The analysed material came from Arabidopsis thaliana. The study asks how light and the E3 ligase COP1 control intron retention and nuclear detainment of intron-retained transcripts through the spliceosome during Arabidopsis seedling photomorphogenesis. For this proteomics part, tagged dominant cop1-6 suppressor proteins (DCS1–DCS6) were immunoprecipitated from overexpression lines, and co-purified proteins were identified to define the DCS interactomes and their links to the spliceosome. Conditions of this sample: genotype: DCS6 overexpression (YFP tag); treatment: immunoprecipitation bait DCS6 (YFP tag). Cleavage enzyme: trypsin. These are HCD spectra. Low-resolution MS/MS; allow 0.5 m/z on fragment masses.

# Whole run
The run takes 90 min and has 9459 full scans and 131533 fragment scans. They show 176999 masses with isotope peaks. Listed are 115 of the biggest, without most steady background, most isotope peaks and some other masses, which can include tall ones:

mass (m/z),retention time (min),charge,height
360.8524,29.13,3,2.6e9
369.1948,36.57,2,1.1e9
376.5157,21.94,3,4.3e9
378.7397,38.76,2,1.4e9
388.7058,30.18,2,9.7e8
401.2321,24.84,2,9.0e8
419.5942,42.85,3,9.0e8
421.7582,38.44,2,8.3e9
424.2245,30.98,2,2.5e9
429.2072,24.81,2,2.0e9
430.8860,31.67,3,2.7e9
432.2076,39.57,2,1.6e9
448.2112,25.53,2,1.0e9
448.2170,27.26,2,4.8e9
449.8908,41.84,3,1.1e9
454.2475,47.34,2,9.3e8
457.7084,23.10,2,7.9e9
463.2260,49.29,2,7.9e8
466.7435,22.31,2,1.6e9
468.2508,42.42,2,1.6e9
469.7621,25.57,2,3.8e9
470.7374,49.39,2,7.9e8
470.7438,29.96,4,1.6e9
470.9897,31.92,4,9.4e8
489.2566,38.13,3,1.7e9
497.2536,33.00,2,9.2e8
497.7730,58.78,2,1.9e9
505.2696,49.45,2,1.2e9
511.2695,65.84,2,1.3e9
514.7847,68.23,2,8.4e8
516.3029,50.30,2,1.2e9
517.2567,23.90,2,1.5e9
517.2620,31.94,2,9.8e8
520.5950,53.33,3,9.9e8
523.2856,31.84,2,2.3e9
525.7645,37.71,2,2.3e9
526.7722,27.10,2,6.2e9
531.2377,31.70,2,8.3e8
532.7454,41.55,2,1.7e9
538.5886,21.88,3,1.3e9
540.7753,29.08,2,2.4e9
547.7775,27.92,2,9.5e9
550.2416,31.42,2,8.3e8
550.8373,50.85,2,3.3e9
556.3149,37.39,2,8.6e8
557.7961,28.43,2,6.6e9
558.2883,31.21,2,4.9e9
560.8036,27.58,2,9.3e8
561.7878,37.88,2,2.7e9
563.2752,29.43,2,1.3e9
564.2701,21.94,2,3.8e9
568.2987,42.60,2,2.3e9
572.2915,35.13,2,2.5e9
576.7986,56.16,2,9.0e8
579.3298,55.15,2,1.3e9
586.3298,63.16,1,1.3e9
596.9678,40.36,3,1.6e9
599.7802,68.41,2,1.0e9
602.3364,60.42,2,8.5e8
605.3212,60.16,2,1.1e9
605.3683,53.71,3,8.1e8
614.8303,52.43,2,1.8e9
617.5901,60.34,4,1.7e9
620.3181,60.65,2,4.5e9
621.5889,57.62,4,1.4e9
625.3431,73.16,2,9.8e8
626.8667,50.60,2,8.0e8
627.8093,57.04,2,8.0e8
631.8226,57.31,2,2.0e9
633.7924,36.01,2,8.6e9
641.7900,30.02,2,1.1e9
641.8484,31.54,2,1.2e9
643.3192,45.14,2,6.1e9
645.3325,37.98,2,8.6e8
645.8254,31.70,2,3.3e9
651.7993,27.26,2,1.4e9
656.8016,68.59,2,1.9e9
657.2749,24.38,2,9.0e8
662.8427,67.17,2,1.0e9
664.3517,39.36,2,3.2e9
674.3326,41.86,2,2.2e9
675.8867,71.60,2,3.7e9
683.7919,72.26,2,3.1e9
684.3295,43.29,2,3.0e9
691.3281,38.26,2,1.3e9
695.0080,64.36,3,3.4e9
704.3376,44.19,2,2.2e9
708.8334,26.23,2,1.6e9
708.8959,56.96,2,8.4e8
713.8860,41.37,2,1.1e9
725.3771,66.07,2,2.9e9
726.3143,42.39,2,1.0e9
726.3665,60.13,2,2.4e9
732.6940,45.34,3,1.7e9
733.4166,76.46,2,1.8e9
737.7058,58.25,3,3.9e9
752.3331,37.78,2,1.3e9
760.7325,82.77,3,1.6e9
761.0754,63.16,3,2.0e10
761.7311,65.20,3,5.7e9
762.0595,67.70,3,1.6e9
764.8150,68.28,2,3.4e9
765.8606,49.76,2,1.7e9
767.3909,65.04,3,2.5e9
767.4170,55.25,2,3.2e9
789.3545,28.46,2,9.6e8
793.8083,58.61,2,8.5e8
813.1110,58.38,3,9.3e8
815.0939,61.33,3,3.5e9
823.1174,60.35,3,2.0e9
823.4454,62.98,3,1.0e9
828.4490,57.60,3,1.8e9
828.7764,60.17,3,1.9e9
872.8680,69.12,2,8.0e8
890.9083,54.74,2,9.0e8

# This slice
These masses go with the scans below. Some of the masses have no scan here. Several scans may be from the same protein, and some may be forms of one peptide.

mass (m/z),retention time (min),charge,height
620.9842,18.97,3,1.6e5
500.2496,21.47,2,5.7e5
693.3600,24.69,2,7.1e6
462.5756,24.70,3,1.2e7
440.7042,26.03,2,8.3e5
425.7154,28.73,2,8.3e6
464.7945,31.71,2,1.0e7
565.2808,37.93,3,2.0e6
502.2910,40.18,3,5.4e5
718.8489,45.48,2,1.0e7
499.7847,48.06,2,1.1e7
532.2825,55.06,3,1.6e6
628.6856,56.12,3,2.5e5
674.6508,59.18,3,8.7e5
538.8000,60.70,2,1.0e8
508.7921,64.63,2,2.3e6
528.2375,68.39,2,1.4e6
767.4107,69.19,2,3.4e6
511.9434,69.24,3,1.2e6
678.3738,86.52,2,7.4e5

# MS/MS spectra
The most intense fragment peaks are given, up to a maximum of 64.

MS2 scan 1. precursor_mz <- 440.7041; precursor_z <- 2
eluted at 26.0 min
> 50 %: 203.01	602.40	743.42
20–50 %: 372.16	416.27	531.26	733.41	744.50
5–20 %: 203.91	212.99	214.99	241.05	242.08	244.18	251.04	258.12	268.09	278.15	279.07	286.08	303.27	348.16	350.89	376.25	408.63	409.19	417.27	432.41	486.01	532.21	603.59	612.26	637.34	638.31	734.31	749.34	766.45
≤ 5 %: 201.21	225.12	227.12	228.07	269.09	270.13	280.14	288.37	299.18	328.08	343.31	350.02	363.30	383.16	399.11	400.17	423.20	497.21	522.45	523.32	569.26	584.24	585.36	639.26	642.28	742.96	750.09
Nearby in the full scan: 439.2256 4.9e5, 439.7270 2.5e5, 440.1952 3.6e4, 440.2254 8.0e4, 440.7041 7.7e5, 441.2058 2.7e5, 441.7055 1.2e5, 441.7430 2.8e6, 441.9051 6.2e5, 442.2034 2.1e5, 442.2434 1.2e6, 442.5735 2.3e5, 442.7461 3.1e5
Ions assigned: 303.27 -> y2 +QR, 416.27 -> y3 +I, 531.26 -> y4 +D, 602.40 -> y5 +A, 733.41 -> y6 +M, 279.07 -> b2 +M(+15.99)M, 286.08 -> y2-NH3, 251.04 -> a2, 417.27 -> y3 isotope, 532.21 -> y4 isotope, 603.59 -> y5 isotope, 734.31 -> y6 isotope
Peptide call: M(+15.99)MADIQR (favoured, 80%) / MM(+15.99)ADIQR (outside chance, 15%)
The site of the modification is ambiguous.

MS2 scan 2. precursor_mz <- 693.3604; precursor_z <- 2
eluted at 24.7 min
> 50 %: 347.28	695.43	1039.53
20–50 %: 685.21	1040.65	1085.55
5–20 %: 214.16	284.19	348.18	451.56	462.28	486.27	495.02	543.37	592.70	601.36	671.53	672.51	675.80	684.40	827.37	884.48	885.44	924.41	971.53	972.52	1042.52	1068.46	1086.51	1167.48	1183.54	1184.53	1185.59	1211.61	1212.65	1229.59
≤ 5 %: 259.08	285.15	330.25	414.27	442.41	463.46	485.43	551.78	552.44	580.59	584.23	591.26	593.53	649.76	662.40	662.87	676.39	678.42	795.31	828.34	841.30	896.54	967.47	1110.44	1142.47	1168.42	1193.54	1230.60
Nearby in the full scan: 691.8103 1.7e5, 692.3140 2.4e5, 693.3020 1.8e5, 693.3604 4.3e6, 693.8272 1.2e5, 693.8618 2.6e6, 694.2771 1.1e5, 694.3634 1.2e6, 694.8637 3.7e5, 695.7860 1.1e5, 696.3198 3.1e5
Ions assigned: 347.28 -> y3 +ATR, 462.28 -> y4 +D, 591.26 -> y5 +E, 495.02 -> y9(2+), 551.78 -> y10(2+) +N, 601.36 -> y11(2+) +V, 284.19 -> b3 +AIV, 485.43 -> b5 +NS, 795.31 -> b8 +GPR, 924.41 -> b9 +E, 1039.53 -> b10 +D, 1110.44 -> b11 +A, 1211.61 -> b12 +T, 259.08 -> y2-NH3, 330.25 -> y3-NH3, 827.37 -> y7-NH3, 884.48 -> y8-NH3, 971.53 -> y9-NH3, 1085.55 -> y10-NH3, 1184.53 -> y11-NH3, 1193.54 -> b12-H2O, 896.54 -> a9, 684.40 -> precursor-H2O(2+), 685.21 -> precursor-NH3(2+), 463.46 -> y4 isotope, 828.34 -> y7-NH3 isotope, 885.44 -> y8-NH3 isotope, 972.52 -> y9-NH3 isotope, 1040.65 -> b10 isotope, 1086.51 -> y10-NH3 isotope, 1185.59 -> y11-NH3 isotope, 1212.65 -> b12 isotope
Peptide call: AIVNSGPREDATR (secure, 99%)

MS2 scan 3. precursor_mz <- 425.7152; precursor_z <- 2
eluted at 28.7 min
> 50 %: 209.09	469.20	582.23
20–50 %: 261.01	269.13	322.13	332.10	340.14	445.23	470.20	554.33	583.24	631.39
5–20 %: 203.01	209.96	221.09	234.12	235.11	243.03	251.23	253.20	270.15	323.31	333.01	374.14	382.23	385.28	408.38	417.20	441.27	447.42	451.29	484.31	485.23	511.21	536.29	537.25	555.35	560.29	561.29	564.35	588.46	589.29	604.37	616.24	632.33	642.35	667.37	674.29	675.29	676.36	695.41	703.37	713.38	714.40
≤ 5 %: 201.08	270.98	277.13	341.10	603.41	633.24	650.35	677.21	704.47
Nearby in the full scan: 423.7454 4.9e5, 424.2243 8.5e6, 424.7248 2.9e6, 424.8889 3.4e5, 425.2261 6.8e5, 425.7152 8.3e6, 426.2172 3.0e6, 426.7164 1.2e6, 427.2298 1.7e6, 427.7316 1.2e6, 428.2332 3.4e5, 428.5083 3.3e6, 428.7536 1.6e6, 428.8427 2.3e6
Ions assigned: 269.13 -> y2 +IH, 382.23 -> y3 +I, 511.21 -> y4 +E, 642.35 -> y5 +M, 713.38 -> y6 +A, 209.09 -> b2 +HA, 340.14 -> b3 +M, 469.20 -> b4 +E, 582.23 -> b5 +I, 695.41 -> b6 +I, 251.23 -> y2-H2O, 564.35 -> b5-H2O, 667.37 -> a6, 322.13 -> b3-H2O or y5(2+), 470.20 -> b4 isotope, 583.24 -> b5 isotope
Peptide call: HAMEIIH (secure, 99%)

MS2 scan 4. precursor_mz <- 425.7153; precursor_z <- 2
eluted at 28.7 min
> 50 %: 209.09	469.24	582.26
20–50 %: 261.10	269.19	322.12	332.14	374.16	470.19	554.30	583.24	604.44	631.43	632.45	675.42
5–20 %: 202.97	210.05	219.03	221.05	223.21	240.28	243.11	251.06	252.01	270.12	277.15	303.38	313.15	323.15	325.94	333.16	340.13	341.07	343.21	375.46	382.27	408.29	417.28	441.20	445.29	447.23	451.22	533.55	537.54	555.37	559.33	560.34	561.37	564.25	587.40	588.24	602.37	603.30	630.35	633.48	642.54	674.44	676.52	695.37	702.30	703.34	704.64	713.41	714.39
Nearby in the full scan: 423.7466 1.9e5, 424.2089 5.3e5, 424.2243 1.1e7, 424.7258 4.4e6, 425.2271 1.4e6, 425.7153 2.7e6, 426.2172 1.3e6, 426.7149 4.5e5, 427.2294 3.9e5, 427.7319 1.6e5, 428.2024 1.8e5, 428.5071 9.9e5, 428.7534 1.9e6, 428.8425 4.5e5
Same precursor as scan 3 and at about the same time. Shared peaks include that scan's b2, b3, b4, b5, b6, y2, y3 and y6.
Ions assigned: 269.19 -> y2 +IH, 382.27 -> y3 +I, 713.41 -> y6 +AME, 209.09 -> b2 +HA, 340.13 -> b3 +M, 469.24 -> b4 +E, 582.26 -> b5 +I, 695.37 -> b6 +I, 322.12 -> b3-H2O, 451.22 -> b4-H2O, 564.25 -> b5-H2O, 470.19 -> b4 isotope, 583.24 -> b5 isotope
Peptide call: HAMEIIH (secure, 98%)

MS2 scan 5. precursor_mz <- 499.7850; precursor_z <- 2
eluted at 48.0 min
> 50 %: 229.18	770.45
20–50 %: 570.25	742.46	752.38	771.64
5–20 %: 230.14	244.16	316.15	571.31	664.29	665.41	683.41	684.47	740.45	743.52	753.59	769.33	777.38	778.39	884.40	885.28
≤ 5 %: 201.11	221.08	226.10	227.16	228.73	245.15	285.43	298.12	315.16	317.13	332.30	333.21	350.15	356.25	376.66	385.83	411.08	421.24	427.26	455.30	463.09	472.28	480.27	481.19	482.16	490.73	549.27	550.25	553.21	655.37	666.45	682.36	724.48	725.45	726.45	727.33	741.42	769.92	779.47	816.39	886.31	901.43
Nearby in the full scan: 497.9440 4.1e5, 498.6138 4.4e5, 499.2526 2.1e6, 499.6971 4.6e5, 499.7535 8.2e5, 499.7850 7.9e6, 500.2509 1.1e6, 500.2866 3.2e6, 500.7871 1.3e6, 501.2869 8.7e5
Ions assigned: 229.18 -> y2 +PL, 316.15 -> y3 +S, 356.25 -> b3 +RQA, 455.30 -> b4 +V, 570.25 -> b5 +D, 683.41 -> b6 +I, 770.45 -> b7 +S, 553.21 -> b5-NH3, 752.38 -> b7-H2O, 742.46 -> a7, 571.31 -> b5 isotope, 684.47 -> b6 isotope, 771.64 -> b7 isotope
Peptide call: RQAVDISPL (secure, 99%)

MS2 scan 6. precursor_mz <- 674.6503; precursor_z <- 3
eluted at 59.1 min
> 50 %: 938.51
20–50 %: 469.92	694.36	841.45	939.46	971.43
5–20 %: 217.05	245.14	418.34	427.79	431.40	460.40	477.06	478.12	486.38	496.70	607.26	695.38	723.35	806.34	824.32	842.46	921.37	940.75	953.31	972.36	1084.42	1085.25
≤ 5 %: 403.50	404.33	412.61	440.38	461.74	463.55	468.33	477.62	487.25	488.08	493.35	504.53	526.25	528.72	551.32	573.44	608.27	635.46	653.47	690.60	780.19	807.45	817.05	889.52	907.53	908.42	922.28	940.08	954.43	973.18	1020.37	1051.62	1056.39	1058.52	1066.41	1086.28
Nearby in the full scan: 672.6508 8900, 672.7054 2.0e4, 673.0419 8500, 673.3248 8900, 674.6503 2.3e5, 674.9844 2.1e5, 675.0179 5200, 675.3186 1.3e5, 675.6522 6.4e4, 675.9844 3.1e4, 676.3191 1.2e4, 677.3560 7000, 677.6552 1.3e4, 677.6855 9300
Ions assigned: 607.26 -> y5, 694.36 -> y6 +S, 841.45 -> y7 +F, 938.51 -> y8 +P, 469.92 -> y8(2+), 1051.62 -> y9 +I, 551.32 -> b5, 723.35 -> b7 +GD, 824.32 -> b8 +T, 971.43 -> b9 +M(+15.99), 486.38 -> b9(2+), 1084.42 -> b10 +I, 806.34 -> b8-H2O, 695.38 -> y6 isotope, 807.45 -> b8-H2O isotope, 842.46 -> y7 isotope, 939.46 -> y8 isotope, 972.36 -> b9 isotope, 1085.25 -> b10 isotope
Peptide call: VQEHGGDTM(+15.99)IPFSGVFER (secure, 99%)

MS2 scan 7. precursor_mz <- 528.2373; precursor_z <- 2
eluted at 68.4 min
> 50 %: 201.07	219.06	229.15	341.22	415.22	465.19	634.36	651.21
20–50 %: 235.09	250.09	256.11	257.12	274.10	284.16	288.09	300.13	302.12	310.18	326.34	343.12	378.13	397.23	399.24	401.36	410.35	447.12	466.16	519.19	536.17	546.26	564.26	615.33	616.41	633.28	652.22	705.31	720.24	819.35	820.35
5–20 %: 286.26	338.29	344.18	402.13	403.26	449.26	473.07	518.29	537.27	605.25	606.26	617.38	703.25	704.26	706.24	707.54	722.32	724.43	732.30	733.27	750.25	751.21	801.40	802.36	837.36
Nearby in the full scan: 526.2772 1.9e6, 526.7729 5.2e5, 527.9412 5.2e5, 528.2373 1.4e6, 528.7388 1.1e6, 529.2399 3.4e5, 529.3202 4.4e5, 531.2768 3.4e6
Ions assigned: 219.06 -> y2 +VT, 274.10 -> b2 +WS, 536.17 -> b4 +FD, 651.21 -> b5 +D, 750.25 -> b6 +V, 837.36 -> b7 +S, 288.09 -> y3-H2O, 256.11 -> b2-H2O, 403.26 -> b3-H2O, 732.30 -> b6-H2O, 519.19 -> precursor-H2O(2+), 537.27 -> b4 isotope, 652.22 -> b5 isotope
Peptide call: WSFDDVSVT (secure, 99%)

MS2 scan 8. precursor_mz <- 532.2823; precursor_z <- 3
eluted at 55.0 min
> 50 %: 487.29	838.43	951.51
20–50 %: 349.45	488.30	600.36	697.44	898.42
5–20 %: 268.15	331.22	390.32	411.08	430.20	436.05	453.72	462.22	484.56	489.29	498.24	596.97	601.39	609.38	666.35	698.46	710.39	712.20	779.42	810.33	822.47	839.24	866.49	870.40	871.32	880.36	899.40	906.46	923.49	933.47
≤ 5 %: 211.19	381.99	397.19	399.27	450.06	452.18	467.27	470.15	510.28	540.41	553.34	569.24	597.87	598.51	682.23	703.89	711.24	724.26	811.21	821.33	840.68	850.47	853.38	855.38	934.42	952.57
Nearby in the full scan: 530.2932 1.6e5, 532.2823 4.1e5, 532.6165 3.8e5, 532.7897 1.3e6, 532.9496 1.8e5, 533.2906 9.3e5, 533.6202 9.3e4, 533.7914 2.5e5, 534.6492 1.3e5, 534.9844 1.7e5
Ions assigned: 331.22 -> y3 +GVR, 430.20 -> y4 +V, 487.29 -> y5 +G, 600.36 -> y6 +L, 697.44 -> y7 +P, 349.45 -> y7(2+), 596.97 -> y11(2+), 703.89 -> y13(2+) +LT, 540.41 -> b5, 712.20 -> b7 +DG, 898.42 -> b8 +W, 498.24 -> b9(2+) +P, 866.49 -> y8-NH3, 923.49 -> y9-NH3, 880.36 -> b8-H2O, 488.30 -> y5 isotope, 601.39 -> y6 isotope, 698.46 -> y7 isotope, 899.40 -> b8 isotope
Peptide call: STLTHDGWPLGVGVR (secure, 99%)

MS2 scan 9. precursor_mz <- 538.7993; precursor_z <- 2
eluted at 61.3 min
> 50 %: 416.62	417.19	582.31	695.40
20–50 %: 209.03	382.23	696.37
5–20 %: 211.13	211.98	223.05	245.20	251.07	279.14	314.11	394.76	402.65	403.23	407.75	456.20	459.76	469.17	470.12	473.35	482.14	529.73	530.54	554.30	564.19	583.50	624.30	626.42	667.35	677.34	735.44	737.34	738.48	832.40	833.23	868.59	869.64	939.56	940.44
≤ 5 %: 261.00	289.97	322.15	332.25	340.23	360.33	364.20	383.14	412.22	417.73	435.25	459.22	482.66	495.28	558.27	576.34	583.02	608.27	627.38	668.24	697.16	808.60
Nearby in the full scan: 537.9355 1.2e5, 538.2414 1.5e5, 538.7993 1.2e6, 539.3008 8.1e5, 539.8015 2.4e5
Relative to scan 4, this peptide measures about 226.17 Da heavier. Recurring here: that scan's b2, b3, b4, b5 and b6. Moved by the same mass: that scan's y2 to 495.28 (y4 here), y6 to 939.56 (y8 here).
Ions assigned: 245.20 -> y2 +LL, 382.23 -> y3 +H, 495.28 -> y4 +I, 737.34 -> y6 +EI, 939.56 -> y8 +AM, 209.03 -> b2 +HA, 340.23 -> b3 +M, 469.17 -> b4 +E, 582.31 -> b5 +I, 695.40 -> b6 +I, 832.40 -> b7 +H, 416.62 -> b7(2+), 473.35 -> b8(2+) +L, 364.20 -> y3-H2O, 322.15 -> b3-H2O, 564.19 -> b5-H2O, 677.34 -> b6-H2O, 554.30 -> a5, 667.35 -> a6, 383.14 -> y3 isotope, 470.12 -> b4 isotope, 696.37 -> b6 isotope, 738.48 -> y6 isotope, 833.23 -> b7 isotope, 940.44 -> y8 isotope
Peptide call: HAMEIIHLL (secure, 99%)

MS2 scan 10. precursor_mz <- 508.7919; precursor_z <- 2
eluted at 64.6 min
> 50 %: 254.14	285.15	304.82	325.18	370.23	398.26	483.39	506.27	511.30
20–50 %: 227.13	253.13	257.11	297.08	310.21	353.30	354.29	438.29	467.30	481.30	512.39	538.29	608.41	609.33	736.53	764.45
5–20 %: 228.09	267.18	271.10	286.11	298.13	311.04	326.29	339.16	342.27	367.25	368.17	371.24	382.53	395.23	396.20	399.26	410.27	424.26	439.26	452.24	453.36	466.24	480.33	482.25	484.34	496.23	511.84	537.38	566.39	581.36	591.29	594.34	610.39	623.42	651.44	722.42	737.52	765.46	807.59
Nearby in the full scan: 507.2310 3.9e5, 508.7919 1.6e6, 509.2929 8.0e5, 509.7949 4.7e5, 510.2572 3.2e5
Ions assigned: 253.13 -> y2 +AY, 310.21 -> y3 +G, 506.27 -> y5 +PV, 227.13 -> b2 +II, 398.26 -> b5 +GGG, 511.30 -> b6 +L, 608.41 -> b7 +P, 764.45 -> b9 +VG, 399.26 -> b5 isotope, 765.46 -> b9 isotope
Peptide call: IIGGGLPVGAY (secure, 99%)

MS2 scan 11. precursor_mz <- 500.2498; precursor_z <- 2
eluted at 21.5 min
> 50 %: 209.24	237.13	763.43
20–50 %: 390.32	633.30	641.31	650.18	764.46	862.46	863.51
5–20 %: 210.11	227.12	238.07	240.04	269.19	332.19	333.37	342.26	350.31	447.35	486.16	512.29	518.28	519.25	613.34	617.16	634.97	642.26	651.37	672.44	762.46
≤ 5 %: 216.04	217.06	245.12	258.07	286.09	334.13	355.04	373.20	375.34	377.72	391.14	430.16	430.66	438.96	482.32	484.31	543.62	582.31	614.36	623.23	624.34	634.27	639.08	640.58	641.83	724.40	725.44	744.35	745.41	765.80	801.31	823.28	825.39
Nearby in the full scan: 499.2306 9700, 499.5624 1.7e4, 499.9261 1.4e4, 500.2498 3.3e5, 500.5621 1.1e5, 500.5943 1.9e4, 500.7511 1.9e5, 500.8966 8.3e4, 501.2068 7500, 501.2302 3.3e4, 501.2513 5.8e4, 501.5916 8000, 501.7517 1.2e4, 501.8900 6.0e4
Ions assigned: 390.32 -> y4, 519.25 -> y5 +E, 650.18 -> y6 +M, 763.43 -> y7 +I, 862.46 -> y8 +V, 237.13 -> b2 +HV, 350.31 -> b3 +I, 724.40 -> b7, 633.30 -> y6-NH3, 745.41 -> y7-H2O, 332.19 -> b3-H2O, 209.24 -> a2, 582.31 -> a5, 825.39 -> a8, 391.14 -> y4 isotope, 634.27 -> y6-NH3 isotope, 651.37 -> y6 isotope, 764.46 -> y7 isotope, 863.51 -> y8 isotope
Peptide call: HVIMEGGEK (secure, 99%)

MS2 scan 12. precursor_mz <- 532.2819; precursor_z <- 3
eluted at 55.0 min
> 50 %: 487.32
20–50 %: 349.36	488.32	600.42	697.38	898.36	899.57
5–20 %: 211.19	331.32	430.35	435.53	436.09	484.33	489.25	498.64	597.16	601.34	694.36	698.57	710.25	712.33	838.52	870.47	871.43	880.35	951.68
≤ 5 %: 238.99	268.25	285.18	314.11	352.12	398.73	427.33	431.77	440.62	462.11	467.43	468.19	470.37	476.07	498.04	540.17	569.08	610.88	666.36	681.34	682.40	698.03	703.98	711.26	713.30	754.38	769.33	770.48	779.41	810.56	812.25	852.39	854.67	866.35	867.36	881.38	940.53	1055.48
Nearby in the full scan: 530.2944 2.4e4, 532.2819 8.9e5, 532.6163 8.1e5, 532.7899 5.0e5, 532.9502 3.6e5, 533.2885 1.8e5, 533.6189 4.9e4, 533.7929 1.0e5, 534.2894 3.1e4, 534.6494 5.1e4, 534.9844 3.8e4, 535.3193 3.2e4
Same precursor as scan 8 and at about the same time. Recurring here: that scan's y3, y4, y5, y6, y7, y7(2+), y11(2+) and y13(2+).
Ions assigned: 331.32 -> y3 +GVR, 430.35 -> y4 +V, 487.32 -> y5 +G, 600.42 -> y6 +L, 697.38 -> y7 +P, 349.36 -> y7(2+), 940.53 -> y9 +GW, 597.16 -> y11(2+) +HD, 703.98 -> y13(2+) +LT, 754.38 -> y14(2+) +T, 712.33 -> b7, 898.36 -> b8 +W, 694.36 -> b7-H2O, 870.47 -> a8, 488.32 -> y5 isotope, 601.34 -> y6 isotope, 713.30 -> b7 isotope
Peptide call: STLTHDGWPLGVGVR (secure, 99%)

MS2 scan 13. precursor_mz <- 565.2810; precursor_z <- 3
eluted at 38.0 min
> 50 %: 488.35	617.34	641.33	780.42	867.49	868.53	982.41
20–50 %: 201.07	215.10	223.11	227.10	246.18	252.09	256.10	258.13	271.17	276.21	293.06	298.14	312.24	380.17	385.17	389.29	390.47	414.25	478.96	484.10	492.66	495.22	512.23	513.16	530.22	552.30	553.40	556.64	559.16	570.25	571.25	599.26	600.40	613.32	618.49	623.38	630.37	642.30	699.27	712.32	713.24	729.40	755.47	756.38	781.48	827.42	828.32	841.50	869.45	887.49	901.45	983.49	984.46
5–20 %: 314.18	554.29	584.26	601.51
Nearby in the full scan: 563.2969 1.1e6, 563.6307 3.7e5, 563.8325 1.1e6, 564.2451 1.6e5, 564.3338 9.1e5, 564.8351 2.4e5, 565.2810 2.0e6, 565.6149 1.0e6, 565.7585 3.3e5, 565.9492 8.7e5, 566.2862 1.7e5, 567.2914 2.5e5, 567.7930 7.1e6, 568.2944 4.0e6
Ions assigned: 276.21 -> y2 +EK, 389.29 -> y3 +L, 488.35 -> y4 +V, 617.34 -> y5 +E, 780.42 -> y6 +Y, 867.49 -> y7 +S, 982.41 -> y8 +D, 570.25 -> b6, 641.33 -> b7 +A, 712.32 -> b8 +A, 827.42 -> b9 +D, 414.25 -> b9(2+), 258.13 -> y2-H2O, 552.30 -> b6-H2O, 623.38 -> b7-H2O, 530.22 -> b11-H2O(2+), 613.32 -> a7, 618.49 -> y5 isotope, 642.30 -> b7 isotope, 781.48 -> y6 isotope, 868.53 -> y7 isotope, 983.49 -> y8 isotope
Peptide call: GAKPESAADSYEVLEK (secure, 99%)

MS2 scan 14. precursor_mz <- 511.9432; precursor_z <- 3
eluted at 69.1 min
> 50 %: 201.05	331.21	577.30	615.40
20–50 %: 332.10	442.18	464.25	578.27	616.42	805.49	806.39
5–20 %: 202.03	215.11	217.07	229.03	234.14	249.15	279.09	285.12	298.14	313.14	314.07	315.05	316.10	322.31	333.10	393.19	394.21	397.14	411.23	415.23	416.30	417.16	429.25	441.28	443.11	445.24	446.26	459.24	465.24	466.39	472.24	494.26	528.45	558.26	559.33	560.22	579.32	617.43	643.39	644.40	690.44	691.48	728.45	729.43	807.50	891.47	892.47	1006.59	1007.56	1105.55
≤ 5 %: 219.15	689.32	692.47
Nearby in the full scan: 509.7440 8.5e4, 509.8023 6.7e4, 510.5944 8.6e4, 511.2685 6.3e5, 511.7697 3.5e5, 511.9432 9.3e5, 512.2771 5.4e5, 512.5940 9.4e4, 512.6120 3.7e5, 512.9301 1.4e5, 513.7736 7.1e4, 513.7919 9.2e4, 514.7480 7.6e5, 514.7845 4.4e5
Ions assigned: 234.14 -> y2 +SK, 331.21 -> y3 +P, 459.24 -> y4 +Q, 558.26 -> y5 +V, 615.40 -> y6 +G, 728.45 -> y7 +I, 891.47 -> y8 +Y, 1006.59 -> y9 +D, 1105.55 -> y10 +V, 229.03 -> b2 +DI, 316.10 -> b3 +S, 429.25 -> b4 +L, 528.45 -> b5 +V, 643.39 -> b6 +D, 806.39 -> b7 +Y, 217.07 -> y2-NH3, 441.28 -> y4-H2O, 442.18 -> y4-NH3, 644.40 -> y12-H2O(2+), 298.14 -> b3-H2O, 411.23 -> b4-H2O, 201.05 -> a2, 443.11 -> y4-NH3 isotope, 616.42 -> y6 isotope, 729.43 -> y7 isotope, 807.50 -> b7 isotope
Peptide call: DISLVDYIGVQPSK (secure, 99%)

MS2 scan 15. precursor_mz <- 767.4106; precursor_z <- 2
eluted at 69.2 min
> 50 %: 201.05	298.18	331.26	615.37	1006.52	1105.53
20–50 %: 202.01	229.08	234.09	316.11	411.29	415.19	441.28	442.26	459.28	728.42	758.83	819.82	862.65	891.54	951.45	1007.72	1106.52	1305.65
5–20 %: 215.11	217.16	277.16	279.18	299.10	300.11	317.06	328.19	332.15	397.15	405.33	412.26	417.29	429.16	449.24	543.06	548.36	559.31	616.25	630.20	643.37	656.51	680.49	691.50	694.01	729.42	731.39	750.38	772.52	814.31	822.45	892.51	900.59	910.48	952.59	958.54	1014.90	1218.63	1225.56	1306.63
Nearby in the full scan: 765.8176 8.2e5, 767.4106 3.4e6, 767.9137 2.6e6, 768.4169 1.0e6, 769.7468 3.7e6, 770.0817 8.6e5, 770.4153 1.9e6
The same neutral mass as scan 14, at another charge and at about the same time. Shared peaks include scan 14's y2, y3, y4, y6, y7, y8, y9 and y10.
Ions assigned: 234.09 -> y2 +SK, 331.26 -> y3 +P, 459.28 -> y4 +Q, 615.37 -> y6 +GV, 728.42 -> y7 +I, 891.54 -> y8 +Y, 1006.52 -> y9 +D, 1105.53 -> y10 +V, 1218.63 -> y11 +L, 1305.65 -> y12 +S, 229.08 -> b2 +DI, 316.11 -> b3 +S, 429.16 -> b4 +L, 643.37 -> b6 +VD, 442.26 -> y4-NH3, 298.18 -> b3-H2O, 411.29 -> b4-H2O, 958.54 -> b9-H2O, 201.05 -> a2, 412.26 -> b4-H2O isotope, 616.25 -> y6 isotope, 729.42 -> y7 isotope, 892.51 -> y8 isotope, 1106.52 -> y10 isotope, 1306.63 -> y12 isotope
Peptide call: DISLVDYIGVQPSK (secure, 99%)

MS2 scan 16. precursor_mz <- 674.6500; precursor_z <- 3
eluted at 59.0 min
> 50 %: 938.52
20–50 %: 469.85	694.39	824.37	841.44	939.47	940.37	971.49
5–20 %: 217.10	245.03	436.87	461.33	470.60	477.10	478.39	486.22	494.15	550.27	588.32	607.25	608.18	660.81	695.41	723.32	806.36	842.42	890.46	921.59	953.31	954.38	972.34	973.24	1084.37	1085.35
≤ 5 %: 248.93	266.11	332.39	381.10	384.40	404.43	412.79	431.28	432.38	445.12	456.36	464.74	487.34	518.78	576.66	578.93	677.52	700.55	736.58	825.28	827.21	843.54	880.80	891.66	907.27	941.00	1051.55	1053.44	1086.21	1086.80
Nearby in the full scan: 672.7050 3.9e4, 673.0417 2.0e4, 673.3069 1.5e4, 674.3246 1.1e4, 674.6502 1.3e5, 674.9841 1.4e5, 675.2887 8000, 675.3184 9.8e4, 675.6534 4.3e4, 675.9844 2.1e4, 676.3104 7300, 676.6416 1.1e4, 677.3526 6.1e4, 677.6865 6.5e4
The same precursor as scan 6 and at about the same time. Recurring here: scan 6's b9, b9(2+), y5, y6, y7, y8, y8(2+) and y9.
Ions assigned: 550.27 -> y4, 607.25 -> y5 +G, 694.39 -> y6 +S, 841.44 -> y7 +F, 938.52 -> y8 +P, 469.85 -> y8(2+), 1051.55 -> y9 +I, 494.15 -> b4, 723.32 -> b7 +GGD, 824.37 -> b8 +T, 971.49 -> b9 +M(+15.99), 486.22 -> b9(2+), 806.36 -> b8-H2O, 954.38 -> b9-NH3, 695.41 -> y6 isotope, 825.28 -> b8 isotope, 842.42 -> y7 isotope, 939.47 -> y8 isotope, 972.34 -> b9 isotope
Peptide call: VQEHGGDTM(+15.99)IPFSGVFER (secure, 99%)

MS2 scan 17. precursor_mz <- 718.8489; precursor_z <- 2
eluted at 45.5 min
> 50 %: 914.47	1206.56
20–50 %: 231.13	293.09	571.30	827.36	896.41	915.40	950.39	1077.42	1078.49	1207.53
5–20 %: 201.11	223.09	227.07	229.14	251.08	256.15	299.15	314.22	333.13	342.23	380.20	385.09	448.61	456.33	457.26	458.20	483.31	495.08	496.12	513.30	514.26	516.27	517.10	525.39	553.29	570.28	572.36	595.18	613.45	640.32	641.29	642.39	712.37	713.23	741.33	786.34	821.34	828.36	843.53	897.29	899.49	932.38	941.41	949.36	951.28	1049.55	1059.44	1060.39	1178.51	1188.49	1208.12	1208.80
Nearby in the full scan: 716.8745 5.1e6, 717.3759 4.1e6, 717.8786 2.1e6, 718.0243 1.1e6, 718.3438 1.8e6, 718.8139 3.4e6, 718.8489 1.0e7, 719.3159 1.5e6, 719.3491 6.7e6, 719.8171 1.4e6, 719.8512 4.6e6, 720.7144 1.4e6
Relative to scan 13, this peptide measures about 257.14 Da lighter. Shared peaks include scan 13's b6, b7, b8 and b9. Shifted by that mass: scan 13's y4 to 231.13 (y2 here).
Ions assigned: 231.13 -> y2 +VL, 483.31 -> b5, 570.28 -> b6 +S, 641.29 -> b7 +A, 712.37 -> b8 +A, 827.36 -> b9 +D, 914.47 -> b10 +S, 1077.42 -> b11 +Y, 1206.56 -> b12 +E, 342.23 -> y3-H2O, 553.29 -> b6-NH3, 896.41 -> b10-H2O, 1059.44 -> b11-H2O, 1060.39 -> b11-NH3, 1188.49 -> b12-H2O, 229.14 -> a3, 1178.51 -> a12, 642.39 -> b7 isotope, 713.23 -> b8 isotope, 828.36 -> b9 isotope, 897.29 -> b10-H2O isotope, 915.40 -> b10 isotope, 1207.53 -> b12 isotope
Peptide call: GAKPESAADSYEVL (secure, 99%)

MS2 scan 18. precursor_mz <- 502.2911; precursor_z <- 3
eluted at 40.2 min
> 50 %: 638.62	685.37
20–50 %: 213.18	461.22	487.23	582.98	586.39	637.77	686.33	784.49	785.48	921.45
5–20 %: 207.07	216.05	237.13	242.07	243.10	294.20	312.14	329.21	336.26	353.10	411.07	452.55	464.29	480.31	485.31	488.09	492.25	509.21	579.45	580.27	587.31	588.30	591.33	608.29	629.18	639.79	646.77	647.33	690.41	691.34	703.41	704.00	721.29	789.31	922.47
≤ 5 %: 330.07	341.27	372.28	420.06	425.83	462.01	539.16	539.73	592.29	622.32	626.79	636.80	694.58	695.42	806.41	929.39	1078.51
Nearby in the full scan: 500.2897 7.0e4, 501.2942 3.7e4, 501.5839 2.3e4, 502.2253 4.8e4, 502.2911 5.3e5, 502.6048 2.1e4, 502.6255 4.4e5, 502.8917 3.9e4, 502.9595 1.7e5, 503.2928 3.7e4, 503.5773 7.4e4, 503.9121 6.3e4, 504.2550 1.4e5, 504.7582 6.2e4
Ions assigned: 329.21 -> y3 +PGR, 487.23 -> y5 +GT, 586.39 -> y6 +V, 685.37 -> y7 +V, 784.49 -> y8 +V, 921.45 -> y9 +H, 461.22 -> y9(2+), 582.98 -> y12(2+) +SGV, 646.77 -> y13(2+) +Q, 213.18 -> b2 +VL, 341.27 -> b3 +Q, 485.31 -> b5 +SG, 721.29 -> b7 +VH, 637.77 -> b13(2+), 312.14 -> y3-NH3, 703.41 -> y14(2+) or b7-H2O, 488.09 -> y5 isotope, 587.31 -> y6 isotope, 922.47 -> y9 isotope
Peptide call: VLQSGVHVVVGTPGR (secure, 99%)

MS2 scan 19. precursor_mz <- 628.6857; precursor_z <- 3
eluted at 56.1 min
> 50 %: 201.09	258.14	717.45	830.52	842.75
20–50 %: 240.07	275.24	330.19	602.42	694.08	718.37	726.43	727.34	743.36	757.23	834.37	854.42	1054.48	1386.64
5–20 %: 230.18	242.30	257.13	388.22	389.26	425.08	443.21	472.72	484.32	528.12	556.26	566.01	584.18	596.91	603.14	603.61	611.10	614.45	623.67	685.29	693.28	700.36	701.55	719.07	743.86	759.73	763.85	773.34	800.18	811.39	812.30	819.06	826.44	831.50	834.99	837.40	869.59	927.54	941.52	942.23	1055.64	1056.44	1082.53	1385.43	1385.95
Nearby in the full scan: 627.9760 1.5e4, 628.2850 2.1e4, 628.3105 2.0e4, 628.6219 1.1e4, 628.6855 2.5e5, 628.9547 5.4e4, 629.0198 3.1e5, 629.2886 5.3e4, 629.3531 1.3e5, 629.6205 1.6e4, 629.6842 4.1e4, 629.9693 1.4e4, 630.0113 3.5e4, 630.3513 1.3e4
Ions assigned: 275.24 -> y2 +QK, 388.22 -> y3 +I, 602.42 -> y5 +TL, 717.45 -> y6 +D, 830.52 -> y7 +L, 693.28 -> y12(2+), 842.75 -> y15(2+) +GLK, 201.09 -> b2 +SL, 258.14 -> b3 +G, 811.39 -> b8, 1054.48 -> b10 +DQ, 869.59 -> b16(2+), 484.32 -> y4-NH3, 941.52 -> y8-NH3, 230.18 -> a3, 718.37 -> y6 isotope, 831.50 -> y7 isotope, 1055.64 -> b10 isotope
Peptide call: SLGLKPSQDQLDTLIQK (secure, 99%)

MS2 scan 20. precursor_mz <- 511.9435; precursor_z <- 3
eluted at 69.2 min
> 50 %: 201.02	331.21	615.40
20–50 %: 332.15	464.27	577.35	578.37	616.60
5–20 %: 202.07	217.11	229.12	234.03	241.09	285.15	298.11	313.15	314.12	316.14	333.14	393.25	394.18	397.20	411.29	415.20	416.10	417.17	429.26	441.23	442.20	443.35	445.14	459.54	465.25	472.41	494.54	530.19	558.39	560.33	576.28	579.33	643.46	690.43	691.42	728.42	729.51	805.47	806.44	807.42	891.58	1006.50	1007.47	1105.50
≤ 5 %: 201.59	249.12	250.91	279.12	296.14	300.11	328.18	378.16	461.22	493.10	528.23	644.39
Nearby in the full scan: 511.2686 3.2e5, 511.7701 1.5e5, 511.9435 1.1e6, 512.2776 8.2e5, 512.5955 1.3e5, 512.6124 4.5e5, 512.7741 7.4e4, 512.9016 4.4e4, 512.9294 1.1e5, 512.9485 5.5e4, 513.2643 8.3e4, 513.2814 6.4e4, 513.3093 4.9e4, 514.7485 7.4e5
Same precursor as scan 14 and at about the same time. Recurring here: that scan's b6, y3, y5, y6, y7, y8, y9 and y10.
Ions assigned: 331.21 -> y3 +PSK, 558.39 -> y5 +VQ, 615.40 -> y6 +G, 728.42 -> y7 +I, 891.58 -> y8 +Y, 1006.50 -> y9 +D, 1105.50 -> y10 +V, 229.12 -> b2 +DI, 316.14 -> b3 +S, 429.26 -> b4 +L, 528.23 -> b5 +V, 643.46 -> b6 +D, 217.11 -> y2-NH3, 313.15 -> y3-H2O, 314.12 -> y3-NH3, 441.23 -> y4-H2O, 442.20 -> y4-NH3, 298.11 -> b3-H2O, 411.29 -> b4-H2O, 201.02 -> a2, 443.35 -> y4-NH3 isotope, 616.60 -> y6 isotope, 729.51 -> y7 isotope, 1007.47 -> y9 isotope
Peptide call: DISLVDYIGVQPSK (secure, 99%)

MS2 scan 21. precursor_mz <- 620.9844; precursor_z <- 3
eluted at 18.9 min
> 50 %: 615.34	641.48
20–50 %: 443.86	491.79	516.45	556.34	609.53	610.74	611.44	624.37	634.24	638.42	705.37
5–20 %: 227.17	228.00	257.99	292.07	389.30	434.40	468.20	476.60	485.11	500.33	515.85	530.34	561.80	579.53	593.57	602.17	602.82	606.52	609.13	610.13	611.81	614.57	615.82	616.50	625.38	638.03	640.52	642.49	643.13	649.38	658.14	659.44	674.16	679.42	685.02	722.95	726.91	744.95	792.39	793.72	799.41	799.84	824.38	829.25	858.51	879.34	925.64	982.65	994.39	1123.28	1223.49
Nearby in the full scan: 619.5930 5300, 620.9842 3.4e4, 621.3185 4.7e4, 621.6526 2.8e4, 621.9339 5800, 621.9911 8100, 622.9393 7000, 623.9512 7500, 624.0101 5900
Ions assigned: 389.30 -> y3 +NQK, 634.24 -> y6 +SAS, 705.37 -> y7 +A, 792.39 -> y8 +S, 879.34 -> y9 +S, 994.39 -> y10 +D, 641.48 -> b6, 434.40 -> b8(2+) +PE, 982.65 -> b9 +D, 614.57 -> b12(2+) +SSA, 658.14 -> b13(2+) +S, 624.37 -> b6-NH3, 491.79 -> b9(2+) or b15(3+), 615.34 -> precursor-H2O(3+), 642.49 -> b6 isotope
Peptide call: RVGTVKPEDSSASASNQK (secure, 99%)

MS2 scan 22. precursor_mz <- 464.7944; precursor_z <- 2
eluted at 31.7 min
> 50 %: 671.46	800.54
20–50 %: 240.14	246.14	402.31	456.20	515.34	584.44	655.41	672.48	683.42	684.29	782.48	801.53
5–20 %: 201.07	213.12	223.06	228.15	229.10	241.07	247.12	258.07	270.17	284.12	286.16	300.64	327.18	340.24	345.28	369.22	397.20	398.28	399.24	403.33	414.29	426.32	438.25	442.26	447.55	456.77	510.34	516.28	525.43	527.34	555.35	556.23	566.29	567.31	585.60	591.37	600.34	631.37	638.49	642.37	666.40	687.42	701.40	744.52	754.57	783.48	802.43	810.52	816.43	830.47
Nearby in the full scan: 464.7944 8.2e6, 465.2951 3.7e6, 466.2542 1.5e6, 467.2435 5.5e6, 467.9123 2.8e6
Ions assigned: 246.14 -> y2 +VK, 345.28 -> y3 +V, 402.31 -> y4 +G, 515.34 -> y5 +L, 671.46 -> y7 +GV, 800.54 -> y8 +E, 258.07 -> b2 +KE, 414.29 -> b4 +GV, 527.34 -> b5 +L, 584.44 -> b6 +G, 683.42 -> b7 +V, 782.48 -> b8 +V, 228.15 -> y2-H2O, 240.14 -> b2-H2O, 397.20 -> b4-NH3, 510.34 -> b5-NH3, 566.29 -> b6-H2O, 567.31 -> b6-NH3, 666.40 -> b7-NH3, 655.41 -> a7, 754.57 -> a8, 456.20 -> precursor-H2O(2+), 403.33 -> y4 isotope, 516.28 -> y5 isotope, 585.60 -> b6 isotope, 672.48 -> y7 isotope, 684.29 -> b7 isotope, 801.53 -> y8 isotope
Peptide call: KEGVLGVVK (secure, 99%)

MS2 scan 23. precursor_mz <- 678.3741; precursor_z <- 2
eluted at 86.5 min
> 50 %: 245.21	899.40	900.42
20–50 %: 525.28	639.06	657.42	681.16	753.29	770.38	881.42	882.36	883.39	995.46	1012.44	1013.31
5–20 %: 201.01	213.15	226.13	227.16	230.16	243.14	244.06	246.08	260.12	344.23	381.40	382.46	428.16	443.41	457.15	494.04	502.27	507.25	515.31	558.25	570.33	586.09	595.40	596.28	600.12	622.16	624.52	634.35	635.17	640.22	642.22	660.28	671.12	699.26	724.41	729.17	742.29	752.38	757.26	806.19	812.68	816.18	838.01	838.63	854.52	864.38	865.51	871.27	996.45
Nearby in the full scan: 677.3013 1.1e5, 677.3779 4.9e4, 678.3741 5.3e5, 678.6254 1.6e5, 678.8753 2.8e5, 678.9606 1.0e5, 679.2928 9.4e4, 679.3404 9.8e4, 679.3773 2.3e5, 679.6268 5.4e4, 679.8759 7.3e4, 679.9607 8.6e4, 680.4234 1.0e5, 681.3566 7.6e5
Ions assigned: 245.21 -> y2 +LL, 344.23 -> y3 +V, 201.01 -> b2 +EA, 428.16 -> b4 +LN, 657.42 -> b6 +ND, 770.38 -> b7 +I, 899.40 -> b8 +E, 1012.44 -> b9 +L, 227.16 -> y2-H2O, 525.28 -> b5-NH3, 752.38 -> b7-H2O, 753.29 -> b7-NH3, 881.42 -> b8-H2O, 882.36 -> b8-NH3, 995.46 -> b9-NH3, 996.45 -> b9-NH3 isotope
Peptide call: EALNNDIELVLL (secure, 99%)

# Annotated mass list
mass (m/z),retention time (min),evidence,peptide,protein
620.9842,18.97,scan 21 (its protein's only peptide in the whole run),RVGTVKPEDSSASASNQK,BZIP25 (rests on one peptide)
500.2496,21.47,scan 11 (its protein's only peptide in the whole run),HVIMEGGEK,FTIP4 (rests on one peptide)
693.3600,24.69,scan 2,AIVNSGPREDATR,RPS5A (or a close relative)
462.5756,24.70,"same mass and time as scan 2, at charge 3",AIVNSGPREDATR,RPS5A (or a close relative)
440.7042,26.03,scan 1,M(+15.99)MADIQR (site uncertain),TIF4A-3
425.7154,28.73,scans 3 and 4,HAMEIIH,RPS5A (or a close relative)
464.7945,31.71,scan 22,KEGVLGVVK,At4g10320
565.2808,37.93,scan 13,GAKPESAADSYEVLEK,At4g10320
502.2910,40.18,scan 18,VLQSGVHVVVGTPGR,TIF4A-3
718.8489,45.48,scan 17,GAKPESAADSYEVL,At4g10320
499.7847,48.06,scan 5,RQAVDISPL,RPS5A (or a close relative)
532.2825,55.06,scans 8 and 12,STLTHDGWPLGVGVR,GLUTRBP
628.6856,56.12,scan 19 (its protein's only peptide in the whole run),SLGLKPSQDQLDTLIQK,CML18 (rests on one peptide)
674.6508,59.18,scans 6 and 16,VQEHGGDTM(+15.99)IPFSGVFER,YchF1
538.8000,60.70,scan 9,HAMEIIHLL,RPS5A (or a close relative)
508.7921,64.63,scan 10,IIGGGLPVGAY,"glutamate-1-semialdehyde 2,1-aminomutase (A0A7G2ESI9) (or a close relative)"
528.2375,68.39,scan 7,WSFDDVSVT,RPS5A
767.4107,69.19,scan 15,DISLVDYIGVQPSK,RPS5A
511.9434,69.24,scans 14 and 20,DISLVDYIGVQPSK,RPS5A
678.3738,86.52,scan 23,EALNNDIELVLL,TSA1

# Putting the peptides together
- Scans 1 and 18: 2 peptides of Eukaryotic initiation factor 4A-3 (TIF4A-3, Q9CAI7). These scans cover residues 155-169 and 391-397 of its 414 residues.
- Scans 2, 3, 4, 5, 7, 9, 14, 15 and 20: 6 peptides of Small ribosomal subunit protein uS7z (RPS5A, Q9ZUT9). These scans cover residues 25-47, 98-106, 118-130 and 139-147 of its 207 residues. 4 of the peptides could also come from a close relative.
- Scans 13, 17 and 22: 3 peptides of Isoleucine--tRNA ligase, cytoplasmic (At4g10320, F4JLM5). These scans cover residues 294-309 and 674-682 of its 1190 residues.